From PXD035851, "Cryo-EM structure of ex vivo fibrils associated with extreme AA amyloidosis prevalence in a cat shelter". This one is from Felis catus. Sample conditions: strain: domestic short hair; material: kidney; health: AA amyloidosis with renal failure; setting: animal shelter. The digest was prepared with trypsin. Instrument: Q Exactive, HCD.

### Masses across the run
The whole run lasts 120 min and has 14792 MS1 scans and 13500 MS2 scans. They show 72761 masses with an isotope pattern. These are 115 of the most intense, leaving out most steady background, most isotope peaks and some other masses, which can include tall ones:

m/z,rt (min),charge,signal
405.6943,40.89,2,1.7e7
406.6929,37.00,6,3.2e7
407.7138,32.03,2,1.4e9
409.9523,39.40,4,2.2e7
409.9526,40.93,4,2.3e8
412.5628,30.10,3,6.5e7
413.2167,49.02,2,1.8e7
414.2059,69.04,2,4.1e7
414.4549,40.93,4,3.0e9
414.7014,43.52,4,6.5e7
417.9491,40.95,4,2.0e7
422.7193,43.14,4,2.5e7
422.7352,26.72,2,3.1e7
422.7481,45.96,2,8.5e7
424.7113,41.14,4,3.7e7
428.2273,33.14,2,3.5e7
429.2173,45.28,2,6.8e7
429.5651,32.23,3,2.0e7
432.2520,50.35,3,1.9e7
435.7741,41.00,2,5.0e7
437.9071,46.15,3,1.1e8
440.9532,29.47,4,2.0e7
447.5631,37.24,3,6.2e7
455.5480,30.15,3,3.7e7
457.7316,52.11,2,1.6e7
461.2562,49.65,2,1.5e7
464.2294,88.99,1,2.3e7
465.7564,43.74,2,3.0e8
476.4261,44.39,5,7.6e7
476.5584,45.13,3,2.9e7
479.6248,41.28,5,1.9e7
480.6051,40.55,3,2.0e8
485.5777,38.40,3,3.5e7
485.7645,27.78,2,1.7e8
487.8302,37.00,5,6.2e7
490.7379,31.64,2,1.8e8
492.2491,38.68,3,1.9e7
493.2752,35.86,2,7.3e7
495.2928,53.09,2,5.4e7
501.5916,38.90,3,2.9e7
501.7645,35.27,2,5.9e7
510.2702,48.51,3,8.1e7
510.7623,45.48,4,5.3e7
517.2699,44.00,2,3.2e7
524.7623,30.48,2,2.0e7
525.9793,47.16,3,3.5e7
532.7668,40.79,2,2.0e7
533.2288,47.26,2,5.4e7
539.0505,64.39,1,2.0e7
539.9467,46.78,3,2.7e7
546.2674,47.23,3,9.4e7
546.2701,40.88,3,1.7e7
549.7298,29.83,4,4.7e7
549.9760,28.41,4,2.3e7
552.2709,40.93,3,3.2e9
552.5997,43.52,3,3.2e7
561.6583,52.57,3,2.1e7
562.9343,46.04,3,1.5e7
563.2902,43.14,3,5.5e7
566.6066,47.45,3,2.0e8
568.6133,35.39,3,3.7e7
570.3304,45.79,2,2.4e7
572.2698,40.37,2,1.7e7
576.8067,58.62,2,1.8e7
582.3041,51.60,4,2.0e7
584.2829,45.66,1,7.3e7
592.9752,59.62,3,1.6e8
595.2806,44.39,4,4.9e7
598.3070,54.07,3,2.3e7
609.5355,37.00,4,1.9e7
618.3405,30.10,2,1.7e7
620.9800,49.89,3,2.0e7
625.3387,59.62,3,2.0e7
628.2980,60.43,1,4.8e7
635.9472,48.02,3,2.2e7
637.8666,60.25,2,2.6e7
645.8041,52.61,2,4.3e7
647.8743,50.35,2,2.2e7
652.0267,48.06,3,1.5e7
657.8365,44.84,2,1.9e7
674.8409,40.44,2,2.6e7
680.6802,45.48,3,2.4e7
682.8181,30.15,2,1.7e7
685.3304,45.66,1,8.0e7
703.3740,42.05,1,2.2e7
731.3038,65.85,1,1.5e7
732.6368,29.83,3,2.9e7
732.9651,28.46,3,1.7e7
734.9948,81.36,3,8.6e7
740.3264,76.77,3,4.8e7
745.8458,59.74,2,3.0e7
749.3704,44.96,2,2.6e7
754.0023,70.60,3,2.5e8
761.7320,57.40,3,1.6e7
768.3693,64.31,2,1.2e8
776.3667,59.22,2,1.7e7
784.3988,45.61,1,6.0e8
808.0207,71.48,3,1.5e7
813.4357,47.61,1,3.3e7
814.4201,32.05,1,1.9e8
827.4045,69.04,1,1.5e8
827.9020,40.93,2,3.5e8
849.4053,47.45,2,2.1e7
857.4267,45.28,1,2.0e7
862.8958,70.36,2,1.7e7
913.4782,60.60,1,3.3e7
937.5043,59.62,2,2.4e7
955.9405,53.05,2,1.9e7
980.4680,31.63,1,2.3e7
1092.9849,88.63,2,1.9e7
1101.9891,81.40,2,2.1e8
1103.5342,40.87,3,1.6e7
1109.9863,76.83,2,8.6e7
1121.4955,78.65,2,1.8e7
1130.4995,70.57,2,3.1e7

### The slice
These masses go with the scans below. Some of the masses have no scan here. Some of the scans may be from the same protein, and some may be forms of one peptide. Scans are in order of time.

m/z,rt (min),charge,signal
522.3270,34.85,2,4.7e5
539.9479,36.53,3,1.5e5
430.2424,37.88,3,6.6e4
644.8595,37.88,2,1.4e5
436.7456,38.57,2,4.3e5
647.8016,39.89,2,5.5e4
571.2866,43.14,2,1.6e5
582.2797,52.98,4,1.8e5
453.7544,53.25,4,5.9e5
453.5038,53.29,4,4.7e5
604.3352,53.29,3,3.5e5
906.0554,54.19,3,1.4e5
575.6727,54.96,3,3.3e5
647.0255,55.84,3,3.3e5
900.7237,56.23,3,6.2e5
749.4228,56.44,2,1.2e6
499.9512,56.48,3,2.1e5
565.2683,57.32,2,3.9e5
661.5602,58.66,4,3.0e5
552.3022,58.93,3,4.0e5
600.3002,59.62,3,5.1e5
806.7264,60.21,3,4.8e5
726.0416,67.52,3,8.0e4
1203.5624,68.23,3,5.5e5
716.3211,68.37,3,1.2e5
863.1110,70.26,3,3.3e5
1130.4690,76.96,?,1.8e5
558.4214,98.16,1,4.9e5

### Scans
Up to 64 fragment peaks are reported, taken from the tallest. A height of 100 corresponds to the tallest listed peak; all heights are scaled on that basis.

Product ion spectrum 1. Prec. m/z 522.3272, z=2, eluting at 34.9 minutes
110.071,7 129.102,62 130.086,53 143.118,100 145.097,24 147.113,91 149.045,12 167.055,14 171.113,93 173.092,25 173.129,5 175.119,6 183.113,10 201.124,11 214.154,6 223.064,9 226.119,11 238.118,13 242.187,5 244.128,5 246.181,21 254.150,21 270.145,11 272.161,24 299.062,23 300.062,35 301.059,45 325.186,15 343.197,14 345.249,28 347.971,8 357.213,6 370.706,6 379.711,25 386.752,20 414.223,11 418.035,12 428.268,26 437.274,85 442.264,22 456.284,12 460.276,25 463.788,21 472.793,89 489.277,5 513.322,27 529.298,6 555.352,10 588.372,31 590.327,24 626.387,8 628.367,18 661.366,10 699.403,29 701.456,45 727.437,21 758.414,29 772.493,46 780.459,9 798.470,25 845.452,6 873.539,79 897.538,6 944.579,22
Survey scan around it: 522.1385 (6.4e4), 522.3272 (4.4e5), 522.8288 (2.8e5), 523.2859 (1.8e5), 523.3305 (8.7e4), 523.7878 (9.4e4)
Marked peaks:
147.113: y1
246.181: y2
345.249: y3
460.276: y4
588.372: y5
701.456: y6
772.493: y7
386.752: y7^2
873.539: y8
437.274: y8^2
944.579: y9
472.793: y9^2
171.113: b2
272.161: b3
343.197: b4
456.284: b5
699.403: b7
798.470: b8
897.538: b9
129.102: y1-H2O
130.086: y1-NH3
442.264: y4-H2O
428.268: y8-H2O^2
463.788: y9-H2O^2
254.150: b3-H2O
325.186: b4-H2O
780.459: b8-H2O
143.118: a2
513.322: p-H2O^2
145.097: int(AT-CO)
173.092: int(AT)
242.187: int(LK)
244.128: int(KD)
357.213: int(LKD)
Top hit: VATALKDVVK - 0.99

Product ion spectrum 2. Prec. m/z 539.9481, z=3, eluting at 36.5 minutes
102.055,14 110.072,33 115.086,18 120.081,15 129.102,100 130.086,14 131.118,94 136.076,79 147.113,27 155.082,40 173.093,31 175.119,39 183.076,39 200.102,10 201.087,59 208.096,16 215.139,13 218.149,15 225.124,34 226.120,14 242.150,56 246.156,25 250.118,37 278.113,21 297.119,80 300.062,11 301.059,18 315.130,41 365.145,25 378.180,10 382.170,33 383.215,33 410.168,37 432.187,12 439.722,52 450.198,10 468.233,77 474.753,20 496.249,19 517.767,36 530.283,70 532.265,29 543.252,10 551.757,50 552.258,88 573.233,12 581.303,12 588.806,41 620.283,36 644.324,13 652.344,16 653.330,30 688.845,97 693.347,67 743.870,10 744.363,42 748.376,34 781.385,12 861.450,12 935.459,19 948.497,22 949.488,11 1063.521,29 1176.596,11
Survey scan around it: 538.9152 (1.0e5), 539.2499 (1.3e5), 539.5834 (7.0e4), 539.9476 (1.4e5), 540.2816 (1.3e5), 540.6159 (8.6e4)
Marked peaks:
147.113: y1
218.149: y2
378.180: y3
620.283: y5
748.376: y6
861.450: y7
948.497: y8
474.753: y8^2
1063.521: y9
532.265: y9^2
1176.596: y10
588.806: y10^2
653.330: y11^2
688.845: y12^2
242.150: b2
129.102: y1-H2O
130.086: y1-NH3
644.324: y11-H2O^2
743.870: y13-H2O^2
744.363: y13-NH3^2
225.124: b2-NH3
102.055: imm. E
Top hit: LQAEIDSIKNQC[Carbamidomethyl]AK - 0.99

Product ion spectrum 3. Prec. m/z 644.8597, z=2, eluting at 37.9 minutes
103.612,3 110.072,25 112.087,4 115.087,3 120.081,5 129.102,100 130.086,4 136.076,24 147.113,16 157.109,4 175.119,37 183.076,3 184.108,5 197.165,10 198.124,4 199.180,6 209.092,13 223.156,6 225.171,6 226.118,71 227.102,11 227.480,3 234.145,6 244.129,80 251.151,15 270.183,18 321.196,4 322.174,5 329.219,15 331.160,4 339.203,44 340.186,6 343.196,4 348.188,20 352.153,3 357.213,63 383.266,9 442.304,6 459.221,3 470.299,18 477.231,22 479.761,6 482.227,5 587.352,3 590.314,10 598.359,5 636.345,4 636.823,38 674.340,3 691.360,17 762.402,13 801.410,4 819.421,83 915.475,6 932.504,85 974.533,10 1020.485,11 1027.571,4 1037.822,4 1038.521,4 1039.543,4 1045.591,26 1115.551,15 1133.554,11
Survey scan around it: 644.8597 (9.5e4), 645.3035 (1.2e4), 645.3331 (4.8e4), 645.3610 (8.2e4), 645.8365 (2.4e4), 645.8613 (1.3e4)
Marked peaks:
147.113: y1
819.421: y7
932.504: y8
1045.591: y9
244.129: b3
357.213: b4
470.299: b5
130.086: y1-NH3
329.219: y3-NH3
801.410: y7-H2O
915.475: y8-NH3
1027.571: y9-H2O
226.118: b3-H2O
339.203: b4-H2O
129.102: a2
442.304: a5
636.345: p-NH3^2
Top hit: VGSIISEEQKAK - 0.90

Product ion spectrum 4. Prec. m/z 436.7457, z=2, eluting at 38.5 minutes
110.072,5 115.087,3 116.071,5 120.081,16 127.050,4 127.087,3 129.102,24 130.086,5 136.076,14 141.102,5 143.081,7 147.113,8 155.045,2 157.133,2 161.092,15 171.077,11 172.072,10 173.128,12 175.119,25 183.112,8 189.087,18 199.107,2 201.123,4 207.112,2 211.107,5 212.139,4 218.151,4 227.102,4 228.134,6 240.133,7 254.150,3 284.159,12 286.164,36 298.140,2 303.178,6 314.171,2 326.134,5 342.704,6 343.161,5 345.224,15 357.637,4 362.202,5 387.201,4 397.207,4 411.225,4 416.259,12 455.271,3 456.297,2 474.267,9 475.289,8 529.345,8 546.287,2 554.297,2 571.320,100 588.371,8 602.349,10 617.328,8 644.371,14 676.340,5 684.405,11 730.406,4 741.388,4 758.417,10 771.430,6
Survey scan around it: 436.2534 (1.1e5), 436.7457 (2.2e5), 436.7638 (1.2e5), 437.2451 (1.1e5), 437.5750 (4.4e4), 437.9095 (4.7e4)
Marked peaks:
175.119: y1
345.224: y3
474.267: y4
571.320: y5
286.164: y5^2
684.405: y6
342.704: y6^2
771.430: y7
189.087: b2
554.297: y5-NH3
171.077: b2-H2O
284.159: b3-H2O
161.092: a2
173.128: int(SL-CO)
183.112: int(SL-H2O)
199.107: int(PE-CO)
201.123: int(SL)
227.102: int(PE)
397.207: int(LPEG)
Top hit: TSLPEGIR - 0.99

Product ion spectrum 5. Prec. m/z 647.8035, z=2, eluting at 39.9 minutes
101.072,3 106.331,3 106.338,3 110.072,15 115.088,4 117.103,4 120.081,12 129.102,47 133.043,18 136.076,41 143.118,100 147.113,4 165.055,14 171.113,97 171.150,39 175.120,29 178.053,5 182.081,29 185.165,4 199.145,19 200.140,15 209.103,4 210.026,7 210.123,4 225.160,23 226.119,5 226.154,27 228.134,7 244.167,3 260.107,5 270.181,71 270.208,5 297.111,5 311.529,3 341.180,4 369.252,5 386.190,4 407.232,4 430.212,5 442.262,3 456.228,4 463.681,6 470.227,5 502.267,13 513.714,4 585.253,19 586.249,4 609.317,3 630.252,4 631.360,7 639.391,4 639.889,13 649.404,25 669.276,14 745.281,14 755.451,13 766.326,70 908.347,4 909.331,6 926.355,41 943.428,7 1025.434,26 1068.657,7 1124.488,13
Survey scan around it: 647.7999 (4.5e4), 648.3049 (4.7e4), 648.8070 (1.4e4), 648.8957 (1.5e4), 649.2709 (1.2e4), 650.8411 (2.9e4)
Marked peaks:
182.081: y1
297.111: y2
669.276: y5
766.326: y6
926.355: y7
463.681: y7^2
1025.434: y8
1124.488: y9
171.113: b2
270.181: b3
369.252: b4
908.347: y7-H2O
909.331: y7-NH3
143.118: a2
171.150: int(VV-CO)
199.145: int(VV)
226.154: int(PK)
260.107: int(VC[Carbamidomethyl])
341.180: int(PKD)
456.228: int(VVC[Carbamidomethyl]P)
470.227: int(PKDE)
585.253: int(PKDED)
133.043: imm. C(cam)
136.076: imm. Y
Top hit: AVVVC[Carbamidomethyl]PKDEDY - 0.99

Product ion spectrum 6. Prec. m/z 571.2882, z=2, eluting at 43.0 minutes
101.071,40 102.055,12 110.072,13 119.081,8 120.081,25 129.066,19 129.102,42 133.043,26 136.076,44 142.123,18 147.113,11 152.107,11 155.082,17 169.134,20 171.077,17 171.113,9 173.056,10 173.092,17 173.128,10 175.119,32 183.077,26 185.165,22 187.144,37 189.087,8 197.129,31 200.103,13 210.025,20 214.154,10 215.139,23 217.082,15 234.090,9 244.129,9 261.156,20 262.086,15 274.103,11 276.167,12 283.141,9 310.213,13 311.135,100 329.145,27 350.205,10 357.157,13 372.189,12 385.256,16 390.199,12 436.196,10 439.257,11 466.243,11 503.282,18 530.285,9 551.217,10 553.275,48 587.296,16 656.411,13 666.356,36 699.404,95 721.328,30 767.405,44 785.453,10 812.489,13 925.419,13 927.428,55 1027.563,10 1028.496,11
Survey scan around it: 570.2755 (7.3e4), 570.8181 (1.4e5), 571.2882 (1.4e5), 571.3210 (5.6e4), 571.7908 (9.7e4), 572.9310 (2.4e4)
Marked peaks:
175.119: y1
466.243: y4
553.275: y5
666.356: y6
767.405: y7
927.428: y8
1028.496: y9
215.139: b2
197.129: b2-H2O
357.157: b3-H2O
187.144: a2
120.081: imm. F
133.043: imm. C(cam)
Top hit: LTC[Carbamidomethyl]TLSSGFR - 0.99
Apparently also in the isolation window: EAQLPVIENK [z=2] - y1 147.113, y2 261.156, b3 329.145, y3 390.199, y4 503.282, y6 699.404, y7 812.489

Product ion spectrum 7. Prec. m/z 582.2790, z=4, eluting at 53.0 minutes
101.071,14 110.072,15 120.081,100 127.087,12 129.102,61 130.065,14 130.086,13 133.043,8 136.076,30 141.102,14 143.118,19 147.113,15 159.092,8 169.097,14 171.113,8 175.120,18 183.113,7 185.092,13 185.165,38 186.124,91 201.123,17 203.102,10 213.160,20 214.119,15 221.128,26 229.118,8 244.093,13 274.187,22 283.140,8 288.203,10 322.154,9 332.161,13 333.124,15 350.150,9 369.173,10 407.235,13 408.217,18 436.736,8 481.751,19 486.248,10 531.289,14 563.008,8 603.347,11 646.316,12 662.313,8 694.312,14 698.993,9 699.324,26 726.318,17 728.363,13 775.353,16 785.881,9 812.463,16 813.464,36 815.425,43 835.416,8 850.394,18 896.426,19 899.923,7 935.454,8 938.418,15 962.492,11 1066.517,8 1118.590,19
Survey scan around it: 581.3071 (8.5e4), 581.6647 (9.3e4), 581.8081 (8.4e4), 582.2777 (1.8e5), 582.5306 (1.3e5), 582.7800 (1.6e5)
Marked peaks:
175.120: y1
531.289: y4
646.316: y5
775.353: y6
938.418: y7
1066.517: y8
728.363: y11^2
785.881: y12^2
850.394: y13^2
899.923: y14^2
935.454: y15^2
662.313: y16^3
214.119: b2
186.124: a2
101.071: imm. Q
120.081: imm. F
136.076: imm. Y
Top hit: NVQDAVEDFKNKYEDEINR - 0.99

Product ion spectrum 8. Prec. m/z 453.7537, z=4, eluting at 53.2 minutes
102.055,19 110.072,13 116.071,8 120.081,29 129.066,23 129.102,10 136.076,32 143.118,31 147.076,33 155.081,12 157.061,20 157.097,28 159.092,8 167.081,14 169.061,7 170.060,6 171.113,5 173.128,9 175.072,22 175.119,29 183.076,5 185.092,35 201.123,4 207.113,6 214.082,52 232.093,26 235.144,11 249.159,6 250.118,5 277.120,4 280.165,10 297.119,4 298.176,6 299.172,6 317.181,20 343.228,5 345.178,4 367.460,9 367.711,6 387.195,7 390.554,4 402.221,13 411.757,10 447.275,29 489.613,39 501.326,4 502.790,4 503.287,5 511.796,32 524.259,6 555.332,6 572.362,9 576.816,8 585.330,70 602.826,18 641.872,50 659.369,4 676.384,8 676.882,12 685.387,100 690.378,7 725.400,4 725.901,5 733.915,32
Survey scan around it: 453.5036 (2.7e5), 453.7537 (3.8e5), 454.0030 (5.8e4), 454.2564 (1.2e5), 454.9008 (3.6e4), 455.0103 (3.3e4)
Marked peaks:
175.119: y1
501.326: y4
572.362: y5
343.228: y6^2
411.757: y7^2
447.275: y8^2
511.796: y9^2
585.330: y10^2
390.554: y10^3
641.872: y11^2
685.387: y12^2
733.915: y13^2
489.613: y13^3
175.072: b2
232.093: b3
345.178: b4
555.332: y5-NH3
502.790: y9-H2O^2
503.287: y9-NH3^2
576.816: y10-NH3^2
676.384: y12-H2O^2
725.400: y13-NH3^2
157.061: b2-H2O
214.082: b3-H2O
147.076: a2
317.181: a4
129.066: int(AG)
143.118: int(GL-CO)
157.097: int(PS-CO)
167.081: int(PS-H2O)
171.113: int(GL)
173.128: int(SI-CO)
185.092: int(PS)
201.123: int(SI)
277.120: int(FE)
280.165: int(LPS-H2O)
298.176: int(LPS)
102.055: imm. E
110.072: imm. H
120.081: imm. F
676.882: y12-H2O^2 M+1
725.901: y13-NH3^2 M+1
Top hit: SSGLPSIFEAHIAGLRR at M+1 - 0.99

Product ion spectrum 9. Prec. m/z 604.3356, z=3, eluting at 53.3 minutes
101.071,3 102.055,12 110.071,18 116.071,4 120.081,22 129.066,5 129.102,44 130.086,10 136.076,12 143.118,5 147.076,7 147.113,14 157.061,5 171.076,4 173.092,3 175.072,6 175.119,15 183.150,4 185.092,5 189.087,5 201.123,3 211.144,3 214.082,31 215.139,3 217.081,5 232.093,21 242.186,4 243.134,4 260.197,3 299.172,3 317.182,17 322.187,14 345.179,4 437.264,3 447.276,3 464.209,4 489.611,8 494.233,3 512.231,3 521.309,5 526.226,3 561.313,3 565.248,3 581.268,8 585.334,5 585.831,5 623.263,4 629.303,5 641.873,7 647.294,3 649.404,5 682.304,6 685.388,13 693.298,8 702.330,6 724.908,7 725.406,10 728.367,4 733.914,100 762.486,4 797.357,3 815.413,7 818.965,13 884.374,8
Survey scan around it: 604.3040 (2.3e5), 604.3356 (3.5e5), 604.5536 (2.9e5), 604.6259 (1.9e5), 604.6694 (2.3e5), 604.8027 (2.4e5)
Marked peaks:
175.119: y1
447.276: y8^2
585.334: y10^2
641.873: y11^2
685.388: y12^2
733.914: y13^2
818.965: y15^2
175.072: b2
232.093: b3
345.179: b4
724.908: y13-H2O^2
725.406: y13-NH3^2
157.061: b2-H2O
214.082: b3-H2O
147.076: a2
317.182: a4
101.071: int(AG-CO)
129.066: int(AG)
183.150: int(LP-CO)
185.092: int(PS)
201.123: int(SI)
211.144: int(LP)
322.187: int(AHI)
102.055: imm. E
110.071: imm. H
120.081: imm. F
585.831: y10^2 M+1
Top hit: SSGLPSIFEAHIAGLRR - 0.99

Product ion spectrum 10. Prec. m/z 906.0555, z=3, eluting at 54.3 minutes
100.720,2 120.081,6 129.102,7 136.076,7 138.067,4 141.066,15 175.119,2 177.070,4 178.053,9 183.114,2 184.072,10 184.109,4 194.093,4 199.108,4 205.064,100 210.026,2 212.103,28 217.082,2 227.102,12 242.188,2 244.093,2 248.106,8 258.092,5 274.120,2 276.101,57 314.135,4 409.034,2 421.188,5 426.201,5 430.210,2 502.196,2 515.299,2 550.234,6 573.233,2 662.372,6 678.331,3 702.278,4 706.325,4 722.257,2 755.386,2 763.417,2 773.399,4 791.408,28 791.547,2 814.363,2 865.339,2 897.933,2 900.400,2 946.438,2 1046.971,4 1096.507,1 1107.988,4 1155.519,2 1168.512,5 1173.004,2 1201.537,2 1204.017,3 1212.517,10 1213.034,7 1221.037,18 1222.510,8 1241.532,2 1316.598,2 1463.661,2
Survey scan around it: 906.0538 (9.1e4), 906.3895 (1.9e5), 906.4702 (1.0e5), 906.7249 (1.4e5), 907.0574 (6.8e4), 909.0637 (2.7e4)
Marked peaks:
722.257: y7
1201.537: y11
1463.661: y13
1107.988: y20^2
1221.037: y22^2
205.064: b2
276.101: b3
502.196: b5
1241.532: b23^2
217.082: y2-H2O
1212.517: y22-NH3^2
141.066: b2-CH4SO
212.103: b3-CH4SO
258.092: b3-H2O
177.070: a2
248.106: a3
199.108: int(PE-CO)
227.102: int(PE)
244.093: int(NE)
314.135: int(PES)
573.233: int(PESGMA)
120.081: imm. F
136.076: imm. Y
Top hit: M[Oxidation]GAPESGMAEYLFDKHTLGNSDNES - 0.90

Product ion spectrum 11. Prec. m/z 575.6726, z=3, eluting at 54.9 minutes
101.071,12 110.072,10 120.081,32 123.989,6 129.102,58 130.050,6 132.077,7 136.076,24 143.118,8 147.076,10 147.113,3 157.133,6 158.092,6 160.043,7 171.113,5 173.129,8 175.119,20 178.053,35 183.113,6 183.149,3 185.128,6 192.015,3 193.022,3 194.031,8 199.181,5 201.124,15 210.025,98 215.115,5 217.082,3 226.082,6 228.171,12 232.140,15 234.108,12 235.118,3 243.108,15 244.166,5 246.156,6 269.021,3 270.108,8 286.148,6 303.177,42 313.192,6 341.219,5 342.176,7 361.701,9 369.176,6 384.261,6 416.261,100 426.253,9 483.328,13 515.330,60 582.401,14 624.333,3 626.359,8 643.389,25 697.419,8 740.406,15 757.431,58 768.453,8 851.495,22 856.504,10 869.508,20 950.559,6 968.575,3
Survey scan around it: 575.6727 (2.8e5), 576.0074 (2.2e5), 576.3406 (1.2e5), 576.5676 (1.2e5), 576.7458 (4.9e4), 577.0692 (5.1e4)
Marked peaks:
175.119: y1
232.140: y2
303.177: y3
416.261: y4
515.330: y5
643.389: y6
757.431: y7
856.504: y8
228.171: b2
483.328: b5
582.401: b6
697.419: b7
869.508: b9
968.575: b10
158.092: y1-NH3
215.115: y2-NH3
286.148: y3-NH3
626.359: y6-NH3
740.406: y7-NH3
851.495: b9-H2O
426.253: b9-H2O^2
950.559: b10-H2O
143.118: int(AV-CO)
157.133: int(LA-CO)
171.113: int(AV)
173.129: int(TV-CO)
183.113: int(TV-H2O)
185.128: int(LA)
201.124: int(TV)
243.108: int(NQ)
341.219: int(QVL)
342.176: int(VNQ)
384.261: int(KLAA)
101.071: imm. Q
Top hit: VKLAAVDATVNQVLAGR - 0.98

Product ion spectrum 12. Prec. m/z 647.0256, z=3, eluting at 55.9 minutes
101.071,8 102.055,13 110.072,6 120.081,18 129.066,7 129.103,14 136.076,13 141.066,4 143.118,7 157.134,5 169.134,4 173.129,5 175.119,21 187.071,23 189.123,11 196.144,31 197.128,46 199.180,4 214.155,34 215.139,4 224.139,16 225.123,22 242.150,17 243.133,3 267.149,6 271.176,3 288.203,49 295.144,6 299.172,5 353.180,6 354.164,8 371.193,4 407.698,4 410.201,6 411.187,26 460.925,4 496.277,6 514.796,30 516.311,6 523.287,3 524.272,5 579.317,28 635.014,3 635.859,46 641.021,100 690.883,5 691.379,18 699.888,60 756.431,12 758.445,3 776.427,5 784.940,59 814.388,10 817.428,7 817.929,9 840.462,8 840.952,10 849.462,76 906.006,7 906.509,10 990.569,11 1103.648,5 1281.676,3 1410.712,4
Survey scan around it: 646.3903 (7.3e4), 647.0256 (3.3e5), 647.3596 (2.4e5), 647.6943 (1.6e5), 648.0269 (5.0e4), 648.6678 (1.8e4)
Marked peaks:
175.119: y1
288.203: y2
516.311: y4
758.445: y6
514.796: y9^2
579.317: y10^2
635.859: y11^2
699.888: y12^2
756.431: y13^2
784.940: y14^2
849.462: y15^2
906.006: y16^2
242.150: b2
371.193: b3
271.176: y2-NH3
690.883: y12-H2O^2
691.379: y12-NH3^2
776.427: y14-NH3^2
840.462: y15-H2O^2
840.952: y15-NH3^2
224.139: b2-H2O
225.123: b2-NH3
353.180: b3-H2O
354.164: b3-NH3
410.201: b4-H2O
411.187: b4-NH3
523.287: b5-H2O
524.272: b5-NH3
817.428: b15-H2O^2
817.929: b15-NH3^2
101.071: a1
214.155: a2
641.021: p-H2O^3
187.071: int(EG)
215.139: int(LE-CO)
243.133: int(LE)
299.172: int(GLQ)
102.055: imm. E
906.509: y16^2 M+1
Top hit: QLEGLQLEGGRLEVELR - 0.99

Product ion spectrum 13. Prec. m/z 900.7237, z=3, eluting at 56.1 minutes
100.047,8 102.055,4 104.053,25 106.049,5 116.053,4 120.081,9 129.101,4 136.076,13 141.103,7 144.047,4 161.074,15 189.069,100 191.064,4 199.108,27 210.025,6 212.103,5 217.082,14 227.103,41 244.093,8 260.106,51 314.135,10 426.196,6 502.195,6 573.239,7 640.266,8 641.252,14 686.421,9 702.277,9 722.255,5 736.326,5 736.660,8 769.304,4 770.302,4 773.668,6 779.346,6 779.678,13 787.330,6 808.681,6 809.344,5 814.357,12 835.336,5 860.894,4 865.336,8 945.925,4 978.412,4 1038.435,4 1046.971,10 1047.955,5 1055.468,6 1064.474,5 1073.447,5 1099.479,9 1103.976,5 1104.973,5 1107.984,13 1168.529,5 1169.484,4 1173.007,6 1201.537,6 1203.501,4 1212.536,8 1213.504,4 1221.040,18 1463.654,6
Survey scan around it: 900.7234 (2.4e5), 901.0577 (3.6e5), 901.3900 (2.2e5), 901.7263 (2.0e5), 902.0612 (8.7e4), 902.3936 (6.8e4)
Against scan 10, the neutral mass is about 16.00 Da lighter. Shared peaks include scan 10's y7, y11, y13, y20^2 and y22^2. Shifted by that mass: that scan's b2 to 189.069, b3 to 260.106.
Marked peaks:
106.049: y1
722.255: y7
835.336: y8
1073.447: y10
1201.537: y11
1463.654: y13
1064.474: y19^2
1107.984: y20^2
1221.040: y22^2
189.069: b2
260.106: b3
573.239: b6
814.357: b15^2
217.082: y2-H2O
1055.468: y19-H2O^2
1099.479: y20-NH3^2
1212.536: y22-NH3^2
161.074: a2
199.108: int(PE-CO)
227.103: int(PE)
244.093: int(NE)
314.135: int(PES)
502.195: int(PESGM)
102.055: imm. E
104.053: imm. M
120.081: imm. F
136.076: imm. Y
Top hit: MGAPESGMAEYLFDKHTLGNSDNES - 0.90

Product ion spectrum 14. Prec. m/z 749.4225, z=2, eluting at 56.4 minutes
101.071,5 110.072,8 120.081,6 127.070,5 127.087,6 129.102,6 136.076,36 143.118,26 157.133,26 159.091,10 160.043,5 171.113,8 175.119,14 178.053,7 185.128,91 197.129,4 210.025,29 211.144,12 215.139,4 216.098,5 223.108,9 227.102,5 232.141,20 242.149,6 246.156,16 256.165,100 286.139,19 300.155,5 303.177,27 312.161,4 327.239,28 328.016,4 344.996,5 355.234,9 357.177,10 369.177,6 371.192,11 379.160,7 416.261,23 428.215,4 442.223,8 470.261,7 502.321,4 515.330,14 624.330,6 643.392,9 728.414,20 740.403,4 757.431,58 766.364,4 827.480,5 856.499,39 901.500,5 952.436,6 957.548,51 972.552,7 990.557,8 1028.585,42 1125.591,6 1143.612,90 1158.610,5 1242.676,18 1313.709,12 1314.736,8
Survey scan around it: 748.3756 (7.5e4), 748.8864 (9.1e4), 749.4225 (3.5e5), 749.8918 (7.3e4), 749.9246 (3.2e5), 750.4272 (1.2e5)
Against scan 11, the neutral mass is about 227.17 Da lighter. Shared peaks include scan 11's y1, y2, y3, y4, y5, y6, y7 and y8. Shifted by that mass: that scan's b5 to 256.165 (b3 here), b6 to 355.234 (b4 here), b7 to 470.261 (b5 here).
Marked peaks:
175.119: y1
232.141: y2
303.177: y3
416.261: y4
515.330: y5
643.392: y6
757.431: y7
856.499: y8
957.548: y9
1028.585: y10
1143.612: y11
1242.676: y12
1313.709: y13
185.128: b2
256.165: b3
355.234: b4
470.261: b5
1125.591: y11-H2O
624.330: b7-H2O
157.133: a2
327.239: a4
143.118: int(AV-CO)
171.113: int(AV)
242.149: int(AAV)
286.139: int(AVD)
357.177: int(AAVD)
101.071: imm. Q
Top hit: LAAVDATVNQVLAGR - 0.99

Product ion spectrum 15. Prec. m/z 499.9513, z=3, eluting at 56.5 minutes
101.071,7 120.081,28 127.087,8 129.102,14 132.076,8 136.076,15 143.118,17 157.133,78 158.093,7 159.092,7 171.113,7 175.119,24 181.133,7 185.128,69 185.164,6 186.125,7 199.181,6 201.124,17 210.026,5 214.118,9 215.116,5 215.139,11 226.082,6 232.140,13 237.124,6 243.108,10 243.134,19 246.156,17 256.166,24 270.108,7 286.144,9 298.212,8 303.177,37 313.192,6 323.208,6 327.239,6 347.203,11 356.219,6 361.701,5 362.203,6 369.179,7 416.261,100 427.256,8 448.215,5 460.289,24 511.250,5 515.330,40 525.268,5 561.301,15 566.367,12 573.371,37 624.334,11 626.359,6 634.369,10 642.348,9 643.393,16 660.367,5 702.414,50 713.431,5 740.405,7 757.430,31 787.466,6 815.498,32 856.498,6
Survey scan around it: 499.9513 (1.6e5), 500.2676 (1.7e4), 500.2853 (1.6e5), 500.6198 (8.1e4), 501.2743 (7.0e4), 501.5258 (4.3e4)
Same neutral mass as scan 14, at another charge and at about the same time. Shared peaks include that scan's y1, y2, y3, y4, y5, y6, y7 and y8.
Marked peaks:
175.119: y1
232.140: y2
303.177: y3
416.261: y4
515.330: y5
643.393: y6
757.430: y7
856.498: y8
185.128: b2
256.166: b3
642.348: b7
158.093: y1-NH3
215.116: y2-NH3
626.359: y6-NH3
740.405: y7-NH3
624.334: b7-H2O
157.133: a2
143.118: int(AV-CO)
171.113: int(AV)
186.125: int(VN-CO)
201.124: int(TV)
214.118: int(VN)
243.108: int(NQ)
101.071: imm. Q
Top hit: LAAVDATVNQVLAGR - 0.99
Apparently also in the isolation window: ALIEILATR [z=2] - b3 298.212, y3 347.203, b4 427.256, y4 460.289, y5 573.371, y6 702.414, y7 815.498

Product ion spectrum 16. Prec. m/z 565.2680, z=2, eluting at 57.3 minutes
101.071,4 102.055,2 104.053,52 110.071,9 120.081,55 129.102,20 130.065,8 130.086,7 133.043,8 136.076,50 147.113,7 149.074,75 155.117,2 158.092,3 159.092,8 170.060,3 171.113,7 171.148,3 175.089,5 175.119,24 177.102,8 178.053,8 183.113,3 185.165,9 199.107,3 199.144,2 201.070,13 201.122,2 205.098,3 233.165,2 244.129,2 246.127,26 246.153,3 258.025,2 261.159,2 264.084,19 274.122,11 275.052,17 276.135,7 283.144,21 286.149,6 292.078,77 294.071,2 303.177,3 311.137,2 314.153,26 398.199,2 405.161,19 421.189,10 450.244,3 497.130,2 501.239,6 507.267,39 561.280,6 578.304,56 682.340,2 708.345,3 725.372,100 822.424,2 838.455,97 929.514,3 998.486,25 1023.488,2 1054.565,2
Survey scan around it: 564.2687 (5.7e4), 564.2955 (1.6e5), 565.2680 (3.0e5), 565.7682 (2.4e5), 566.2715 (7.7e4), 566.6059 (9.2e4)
Marked peaks:
175.119: y1
303.177: y2
450.244: y3
507.267: y4
578.304: y5
725.372: y6
838.455: y7
998.486: y8
292.078: b2
405.161: b3
158.092: y1-NH3
286.149: y2-NH3
561.280: y5-NH3
708.345: y6-NH3
264.084: a2
177.102: int(GF-CO)
205.098: int(GF)
233.165: int(LF-CO)
246.127: int(C[Carbamidomethyl]L-CO)
261.159: int(LF)
274.122: int(C[Carbamidomethyl]L)
276.135: int(FQ)
421.189: int(C[Carbamidomethyl]LF)
101.071: imm. Q
104.053: imm. M
120.081: imm. F
133.043: imm. C(cam)
Top hit: MC[Carbamidomethyl]LFAGFQR - 0.99

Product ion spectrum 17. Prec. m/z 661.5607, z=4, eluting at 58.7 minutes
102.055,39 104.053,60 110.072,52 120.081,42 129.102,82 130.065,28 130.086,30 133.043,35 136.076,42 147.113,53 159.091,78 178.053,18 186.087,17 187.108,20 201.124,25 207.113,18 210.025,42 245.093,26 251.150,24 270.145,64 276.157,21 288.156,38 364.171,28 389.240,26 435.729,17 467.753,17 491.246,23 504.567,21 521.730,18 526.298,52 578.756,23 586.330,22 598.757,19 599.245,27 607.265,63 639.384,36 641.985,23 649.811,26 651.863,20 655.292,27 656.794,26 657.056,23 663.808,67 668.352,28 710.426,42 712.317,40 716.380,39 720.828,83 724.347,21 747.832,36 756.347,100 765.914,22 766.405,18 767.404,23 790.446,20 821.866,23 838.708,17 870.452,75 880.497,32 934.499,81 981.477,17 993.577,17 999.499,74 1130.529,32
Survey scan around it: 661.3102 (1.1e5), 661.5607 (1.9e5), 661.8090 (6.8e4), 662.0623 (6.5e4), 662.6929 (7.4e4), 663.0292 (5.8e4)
Marked peaks:
147.113: y1
276.157: y2
389.240: y3
526.298: y4
639.384: y5
710.426: y6
870.452: y7
435.729: y7^2
999.499: y8
1130.529: y9
364.171: b6^2
521.730: b8^2
578.756: b9^2
607.265: b10^2
663.808: b11^2
720.828: b12^2
756.347: b13^2
504.567: b13^3
821.866: b14^2
129.102: y1-H2O
130.086: y1-NH3
981.477: y8-H2O
491.246: y8-H2O^2
598.757: b10-NH3^2
655.292: b11-NH3^2
712.317: b12-NH3^2
747.832: b13-NH3^2
656.794: p-NH3^4
186.087: int(NA)
251.150: int(LH)
599.245: int(PDRDD)
102.055: imm. E
104.053: imm. M
110.072: imm. H
133.043: imm. C(cam)
159.091: imm. W
Top hit: KPDRDDWENGLNAMEC[Carbamidomethyl]ALHLEK at M+2 - 0.99

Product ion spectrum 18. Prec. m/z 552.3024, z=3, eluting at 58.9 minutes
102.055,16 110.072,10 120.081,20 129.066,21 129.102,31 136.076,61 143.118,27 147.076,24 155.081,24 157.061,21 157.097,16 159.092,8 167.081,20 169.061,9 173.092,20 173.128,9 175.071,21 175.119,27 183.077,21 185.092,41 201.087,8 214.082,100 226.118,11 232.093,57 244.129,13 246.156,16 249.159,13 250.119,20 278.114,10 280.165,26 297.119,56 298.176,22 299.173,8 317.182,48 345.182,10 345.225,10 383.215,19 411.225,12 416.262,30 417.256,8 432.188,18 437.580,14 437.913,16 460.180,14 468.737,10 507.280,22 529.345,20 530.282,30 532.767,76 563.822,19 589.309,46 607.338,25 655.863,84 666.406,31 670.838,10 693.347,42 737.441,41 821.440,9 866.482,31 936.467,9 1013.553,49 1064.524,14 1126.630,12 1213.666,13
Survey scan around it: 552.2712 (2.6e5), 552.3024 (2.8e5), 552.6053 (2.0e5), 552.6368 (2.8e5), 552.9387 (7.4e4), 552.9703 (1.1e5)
Compared with scan 9, the neutral mass is about 156.10 Da lighter. The peaks in common include scan 9's b2, b3 and y1. Moved by the same mass, divided by the ion's charge: scan 9's y10^2 to 507.280 (y9^2 here), y11^2 to 563.822 (y10^2 here), y12^2 to 607.338 (y11^2 here), y13^2 to 655.863 (y12^2 here).
Marked peaks:
175.119: y1
345.225: y3
416.262: y4
529.345: y5
666.406: y6
737.441: y7
866.482: y8
1013.553: y9
507.280: y9^2
1126.630: y10
563.822: y10^2
1213.666: y11
607.338: y11^2
655.863: y12^2
175.071: b2
232.093: b3
157.061: b2-H2O
214.082: b3-H2O
147.076: a2
129.066: int(AG)
157.097: int(PS-CO)
167.081: int(PS-H2O)
185.092: int(PS)
280.165: int(LPS-H2O)
298.176: int(LPS)
102.055: imm. E
110.072: imm. H
120.081: imm. F
Top hit: SSGLPSIFEAHIAGLR - 0.99
Apparently also in the isolation window: EANYIGADKYFHAR [z=3] - b2 201.087, y2 246.156, y3 383.215, y4 530.282, y5 693.347, y6 821.440, y7 936.467, y9 1064.524

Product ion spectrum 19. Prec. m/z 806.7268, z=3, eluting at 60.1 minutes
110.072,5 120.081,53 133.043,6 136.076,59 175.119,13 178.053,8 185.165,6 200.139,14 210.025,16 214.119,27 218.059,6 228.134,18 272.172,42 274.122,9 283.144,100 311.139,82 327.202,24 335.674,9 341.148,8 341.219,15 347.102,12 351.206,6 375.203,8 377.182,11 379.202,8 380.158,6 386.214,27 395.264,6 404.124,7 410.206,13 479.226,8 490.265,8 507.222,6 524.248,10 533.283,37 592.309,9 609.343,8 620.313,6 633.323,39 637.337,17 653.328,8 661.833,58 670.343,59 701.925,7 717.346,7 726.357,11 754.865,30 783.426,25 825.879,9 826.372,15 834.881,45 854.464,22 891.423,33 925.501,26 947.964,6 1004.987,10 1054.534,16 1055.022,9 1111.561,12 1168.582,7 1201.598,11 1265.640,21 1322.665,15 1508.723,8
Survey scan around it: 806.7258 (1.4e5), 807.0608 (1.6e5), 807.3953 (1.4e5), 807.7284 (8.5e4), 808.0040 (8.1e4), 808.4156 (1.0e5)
Marked peaks:
175.119: y1
272.172: y2
386.214: y3
533.283: y4
670.343: y5
335.674: y5^2
783.426: y6
854.464: y7
925.501: y8
1054.534: y9
1111.561: y10
1168.582: y11
1265.640: y12
633.323: y12^2
1322.665: y13
661.833: y13^2
726.357: y14^2
1508.723: y15
754.865: y15^2
834.881: y16^2
891.423: y17^2
947.964: y18^2
1004.987: y19^2
311.139: b2
410.206: b3
524.248: b4
637.337: b5
717.346: y14-H2O^2
825.879: y16-H2O^2
826.372: y16-NH3^2
507.222: b4-NH3
620.313: b5-NH3
283.144: a2
609.343: a5
200.139: int(NL-CO)
214.119: int(VN)
218.059: int(C[Carbamidomethyl]G)
228.134: int(NL)
274.122: int(LC[Carbamidomethyl])
327.202: int(VNL)
341.148: int(GEGP)
341.219: int(NLL)
347.102: int(C[Carbamidomethyl]GE)
377.182: int(YVN)
404.124: int(C[Carbamidomethyl]GEG)
490.265: int(YVNL)
110.072: imm. H
120.081: imm. F
133.043: imm. C(cam)
136.076: imm. Y
Top hit: FYVNLLC[Carbamidomethyl]GEGPGGEAALHFNPR - 0.99

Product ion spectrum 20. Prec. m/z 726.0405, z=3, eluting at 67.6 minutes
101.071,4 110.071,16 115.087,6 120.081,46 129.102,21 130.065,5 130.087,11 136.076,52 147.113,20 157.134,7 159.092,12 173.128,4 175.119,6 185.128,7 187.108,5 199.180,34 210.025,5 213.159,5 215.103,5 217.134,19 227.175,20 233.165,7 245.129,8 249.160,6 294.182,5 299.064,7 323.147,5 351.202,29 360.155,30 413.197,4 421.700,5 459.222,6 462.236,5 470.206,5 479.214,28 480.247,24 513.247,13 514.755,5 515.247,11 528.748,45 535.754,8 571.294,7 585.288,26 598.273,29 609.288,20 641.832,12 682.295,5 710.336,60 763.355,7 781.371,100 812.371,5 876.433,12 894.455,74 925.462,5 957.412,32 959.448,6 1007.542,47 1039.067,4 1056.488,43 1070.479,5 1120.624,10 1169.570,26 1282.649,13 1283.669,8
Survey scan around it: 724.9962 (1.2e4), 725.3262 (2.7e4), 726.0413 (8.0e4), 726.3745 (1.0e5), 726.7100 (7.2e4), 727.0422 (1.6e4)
Marked peaks:
147.113: y1
294.182: y2
351.202: y3
480.247: y4
609.288: y5
710.336: y6
781.371: y7
894.455: y8
1007.542: y9
1120.624: y10
413.197: b3
598.273: b5
421.700: b7^2
957.412: b8
479.214: b8^2
1056.488: b9
528.748: b9^2
1169.570: b10
585.288: b10^2
1282.649: b11
641.832: b11^2
129.102: y1-H2O
130.087: y1-NH3
462.236: y4-H2O
763.355: y7-H2O
157.134: int(IA-CO)
185.128: int(IA)
187.108: int(DV-CO)
199.180: int(LL-CO)
213.159: int(VL)
215.103: int(DV)
217.134: int(PF-CO)
227.175: int(LL)
245.129: int(PF)
323.147: int(QHG)
360.155: int(PFD)
459.222: int(PFDV)
101.071: imm. Q
110.071: imm. H
120.081: imm. F
Top hit: FQHGQPFDVLLIATEEGFK - 0.99

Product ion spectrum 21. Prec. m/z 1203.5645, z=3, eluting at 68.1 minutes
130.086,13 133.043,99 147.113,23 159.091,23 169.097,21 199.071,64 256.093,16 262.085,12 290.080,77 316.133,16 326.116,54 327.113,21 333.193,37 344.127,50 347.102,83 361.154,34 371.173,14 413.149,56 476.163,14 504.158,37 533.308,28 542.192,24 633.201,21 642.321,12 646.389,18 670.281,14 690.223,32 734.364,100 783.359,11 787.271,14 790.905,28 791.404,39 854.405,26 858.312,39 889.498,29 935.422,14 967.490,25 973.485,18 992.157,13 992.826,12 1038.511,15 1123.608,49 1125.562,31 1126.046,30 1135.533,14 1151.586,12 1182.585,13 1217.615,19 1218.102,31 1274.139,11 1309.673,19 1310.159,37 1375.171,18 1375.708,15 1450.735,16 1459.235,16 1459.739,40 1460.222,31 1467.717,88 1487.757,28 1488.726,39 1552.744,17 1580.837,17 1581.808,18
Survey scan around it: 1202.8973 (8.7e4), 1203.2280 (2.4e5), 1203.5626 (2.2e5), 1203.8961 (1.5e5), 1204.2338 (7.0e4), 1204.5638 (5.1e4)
Marked peaks: none made
Top hit: not identified

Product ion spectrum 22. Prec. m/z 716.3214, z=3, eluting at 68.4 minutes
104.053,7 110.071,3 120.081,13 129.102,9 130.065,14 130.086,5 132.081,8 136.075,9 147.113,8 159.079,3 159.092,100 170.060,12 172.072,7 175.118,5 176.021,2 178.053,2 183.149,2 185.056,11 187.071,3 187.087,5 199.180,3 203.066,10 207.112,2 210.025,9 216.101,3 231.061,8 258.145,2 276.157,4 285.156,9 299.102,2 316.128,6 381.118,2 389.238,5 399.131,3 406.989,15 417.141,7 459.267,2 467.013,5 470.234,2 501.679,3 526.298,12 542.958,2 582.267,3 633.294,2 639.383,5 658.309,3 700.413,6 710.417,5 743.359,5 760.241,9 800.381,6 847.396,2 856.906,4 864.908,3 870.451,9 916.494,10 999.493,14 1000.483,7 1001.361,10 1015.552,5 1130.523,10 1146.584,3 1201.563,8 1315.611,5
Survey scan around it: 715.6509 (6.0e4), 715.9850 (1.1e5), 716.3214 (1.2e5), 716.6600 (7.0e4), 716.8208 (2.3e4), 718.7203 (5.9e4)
Marked peaks:
147.113: y1
276.157: y2
389.238: y3
526.298: y4
639.383: y5
710.417: y6
870.451: y7
999.493: y8
1130.523: y9
1201.563: y10
1315.611: y11
658.309: y11^2
743.359: y13^2
800.381: y14^2
864.908: y15^2
231.061: b2
417.141: b3
129.102: y1-H2O
130.086: y1-NH3
258.145: y2-H2O
399.131: b3-H2O
203.066: a2
172.072: int(NG)
285.156: int(NGL)
316.128: int(WE)
104.053: imm. M
110.071: imm. H
159.092: imm. W
Top hit: DDWENGLNAMEC[Carbamidomethyl]ALHLEK at M+2 - 0.99

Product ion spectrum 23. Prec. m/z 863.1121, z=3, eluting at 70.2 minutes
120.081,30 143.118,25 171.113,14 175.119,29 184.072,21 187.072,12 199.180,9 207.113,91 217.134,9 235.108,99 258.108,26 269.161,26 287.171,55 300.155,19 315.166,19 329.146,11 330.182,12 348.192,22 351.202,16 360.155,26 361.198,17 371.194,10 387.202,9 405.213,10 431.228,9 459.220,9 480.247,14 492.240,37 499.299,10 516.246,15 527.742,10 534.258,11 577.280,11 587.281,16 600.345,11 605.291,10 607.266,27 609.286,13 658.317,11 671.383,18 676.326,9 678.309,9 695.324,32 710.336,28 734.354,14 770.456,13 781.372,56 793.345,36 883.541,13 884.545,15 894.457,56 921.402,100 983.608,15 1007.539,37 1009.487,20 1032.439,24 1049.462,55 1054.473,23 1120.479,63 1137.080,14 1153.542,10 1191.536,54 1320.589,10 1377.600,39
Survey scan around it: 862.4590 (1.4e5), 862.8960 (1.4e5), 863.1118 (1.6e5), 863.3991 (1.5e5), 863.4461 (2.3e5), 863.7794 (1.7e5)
Relative to scan 20, the neutral mass is about 411.21 Da heavier. Recurring here: that scan's y3, y4, y5, y6, y7, y8 and y9. Shifted by that mass, divided by the ion's charge: scan 20's b5 to 1009.487 (b10 here), b9^2 to 734.354 (b14^2 here).
Marked peaks:
351.202: y3
480.247: y4
609.286: y5
710.336: y6
781.372: y7
894.457: y8
1007.539: y9
1137.080: y20^2
315.166: b4
1009.487: b10
734.354: b14^2
184.072: b3-H2O
287.171: a4
360.155: int(PFD)
459.220: int(PFDV)
695.324: int(PFQHGQ)
120.081: imm. F
Top hit: GSGIPFQHGQPFDVLLIATEEGFK - 0.90
Apparently also in the isolation window: SDFYDIVLVATPLNR [z=2] - y1 175.119, y4 499.299, y5 600.345, y6 671.383, y7 770.456, y8 883.541

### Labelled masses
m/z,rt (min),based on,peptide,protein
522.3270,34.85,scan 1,VATALKDVVK,PDIA6
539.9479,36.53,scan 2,LQAEIDSIKNQC[Carbamidomethyl]AK,KRT7 (or a close relative)
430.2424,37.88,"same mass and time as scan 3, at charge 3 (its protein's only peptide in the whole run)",VGSIISEEQKAK,TEX11 (rests on one peptide)
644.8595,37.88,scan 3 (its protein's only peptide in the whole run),VGSIISEEQKAK,TEX11 (rests on one peptide)
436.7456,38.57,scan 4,TSLPEGIR,Galectin (A0ABI8AAP9)
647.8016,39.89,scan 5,AVVVC[Carbamidomethyl]PKDEDY,HNRNPU
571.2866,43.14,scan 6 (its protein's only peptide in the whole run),LTC[Carbamidomethyl]TLSSGFR,Ig-like domain-containing protein (A0ABI7XR15) (rests on one peptide)
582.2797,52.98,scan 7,NVQDAVEDFKNKYEDEINR,KRT7 (or a close relative)
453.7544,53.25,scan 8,SSGLPSIFEAHIAGLRR at M+1,KRT7 (or a close relative)
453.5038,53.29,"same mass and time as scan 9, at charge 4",SSGLPSIFEAHIAGLRR,KRT7 (or a close relative)
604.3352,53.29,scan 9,SSGLPSIFEAHIAGLRR,KRT7 (or a close relative)
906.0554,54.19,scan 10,M[Oxidation]GAPESGMAEYLFDKHTLGNSDNES,a variant or close relative of FTH1
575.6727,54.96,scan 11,VKLAAVDATVNQVLAGR,PDIA6
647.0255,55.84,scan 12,QLEGLQLEGGRLEVELR,KRT7 (or a close relative)
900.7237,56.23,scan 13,MGAPESGMAEYLFDKHTLGNSDNES,a variant or close relative of FTH1
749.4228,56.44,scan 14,LAAVDATVNQVLAGR,PDIA6
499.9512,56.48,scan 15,LAAVDATVNQVLAGR,PDIA6
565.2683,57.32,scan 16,MC[Carbamidomethyl]LFAGFQR,HNRNPU
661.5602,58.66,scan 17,KPDRDDWENGLNAMEC[Carbamidomethyl]ALHLEK at M+2,FTH1
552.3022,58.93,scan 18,SSGLPSIFEAHIAGLR,KRT7 (or a close relative)
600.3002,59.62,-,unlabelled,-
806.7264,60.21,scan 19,FYVNLLC[Carbamidomethyl]GEGPGGEAALHFNPR,Galectin (A0ABI8AAP9)
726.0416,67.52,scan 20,FQHGQPFDVLLIATEEGFK,Galectin (A0ABI8AAP9)
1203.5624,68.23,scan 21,unlabelled,-
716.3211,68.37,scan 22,DDWENGLNAMEC[Carbamidomethyl]ALHLEK at M+2,FTH1
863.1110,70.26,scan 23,GSGIPFQHGQPFDVLLIATEEGFK,Galectin (A0ABI8AAP9)
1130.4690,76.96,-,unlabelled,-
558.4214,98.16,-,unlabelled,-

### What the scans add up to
- Scans 1, 11, 14 and 15: 3 peptides of Protein disulfide-isomerase A6 (PDIA6, A0ABI7X3W3). These scans cover residues 68-77 and 215-231 of its 440 residues.
- Scans 2, 7, 8, 9, 12 and 18: 5 peptides of Keratin, type II cytoskeletal 7 (KRT7, A0ABI8AL73). These scans cover residues 136-188 and 320-333 of its 470 residues.
- Scans 4, 19, 20 and 23: 4 peptides of Galectin (A0ABI8AAP9). These scans cover residues 11-18, 36-57 and 79-102 of its 166 residues.
- Scans 5 and 16: 2 peptides of Uncharacterized protein (HNRNPU, A0ABI7WM29). These scans cover residues 593-601 and 603-613 of its 825 residues.
- Scans 10, 13, 17 and 22: 3 peptides of Ferritin heavy chain (FTH1, Q2MHN2) or of its close relatives.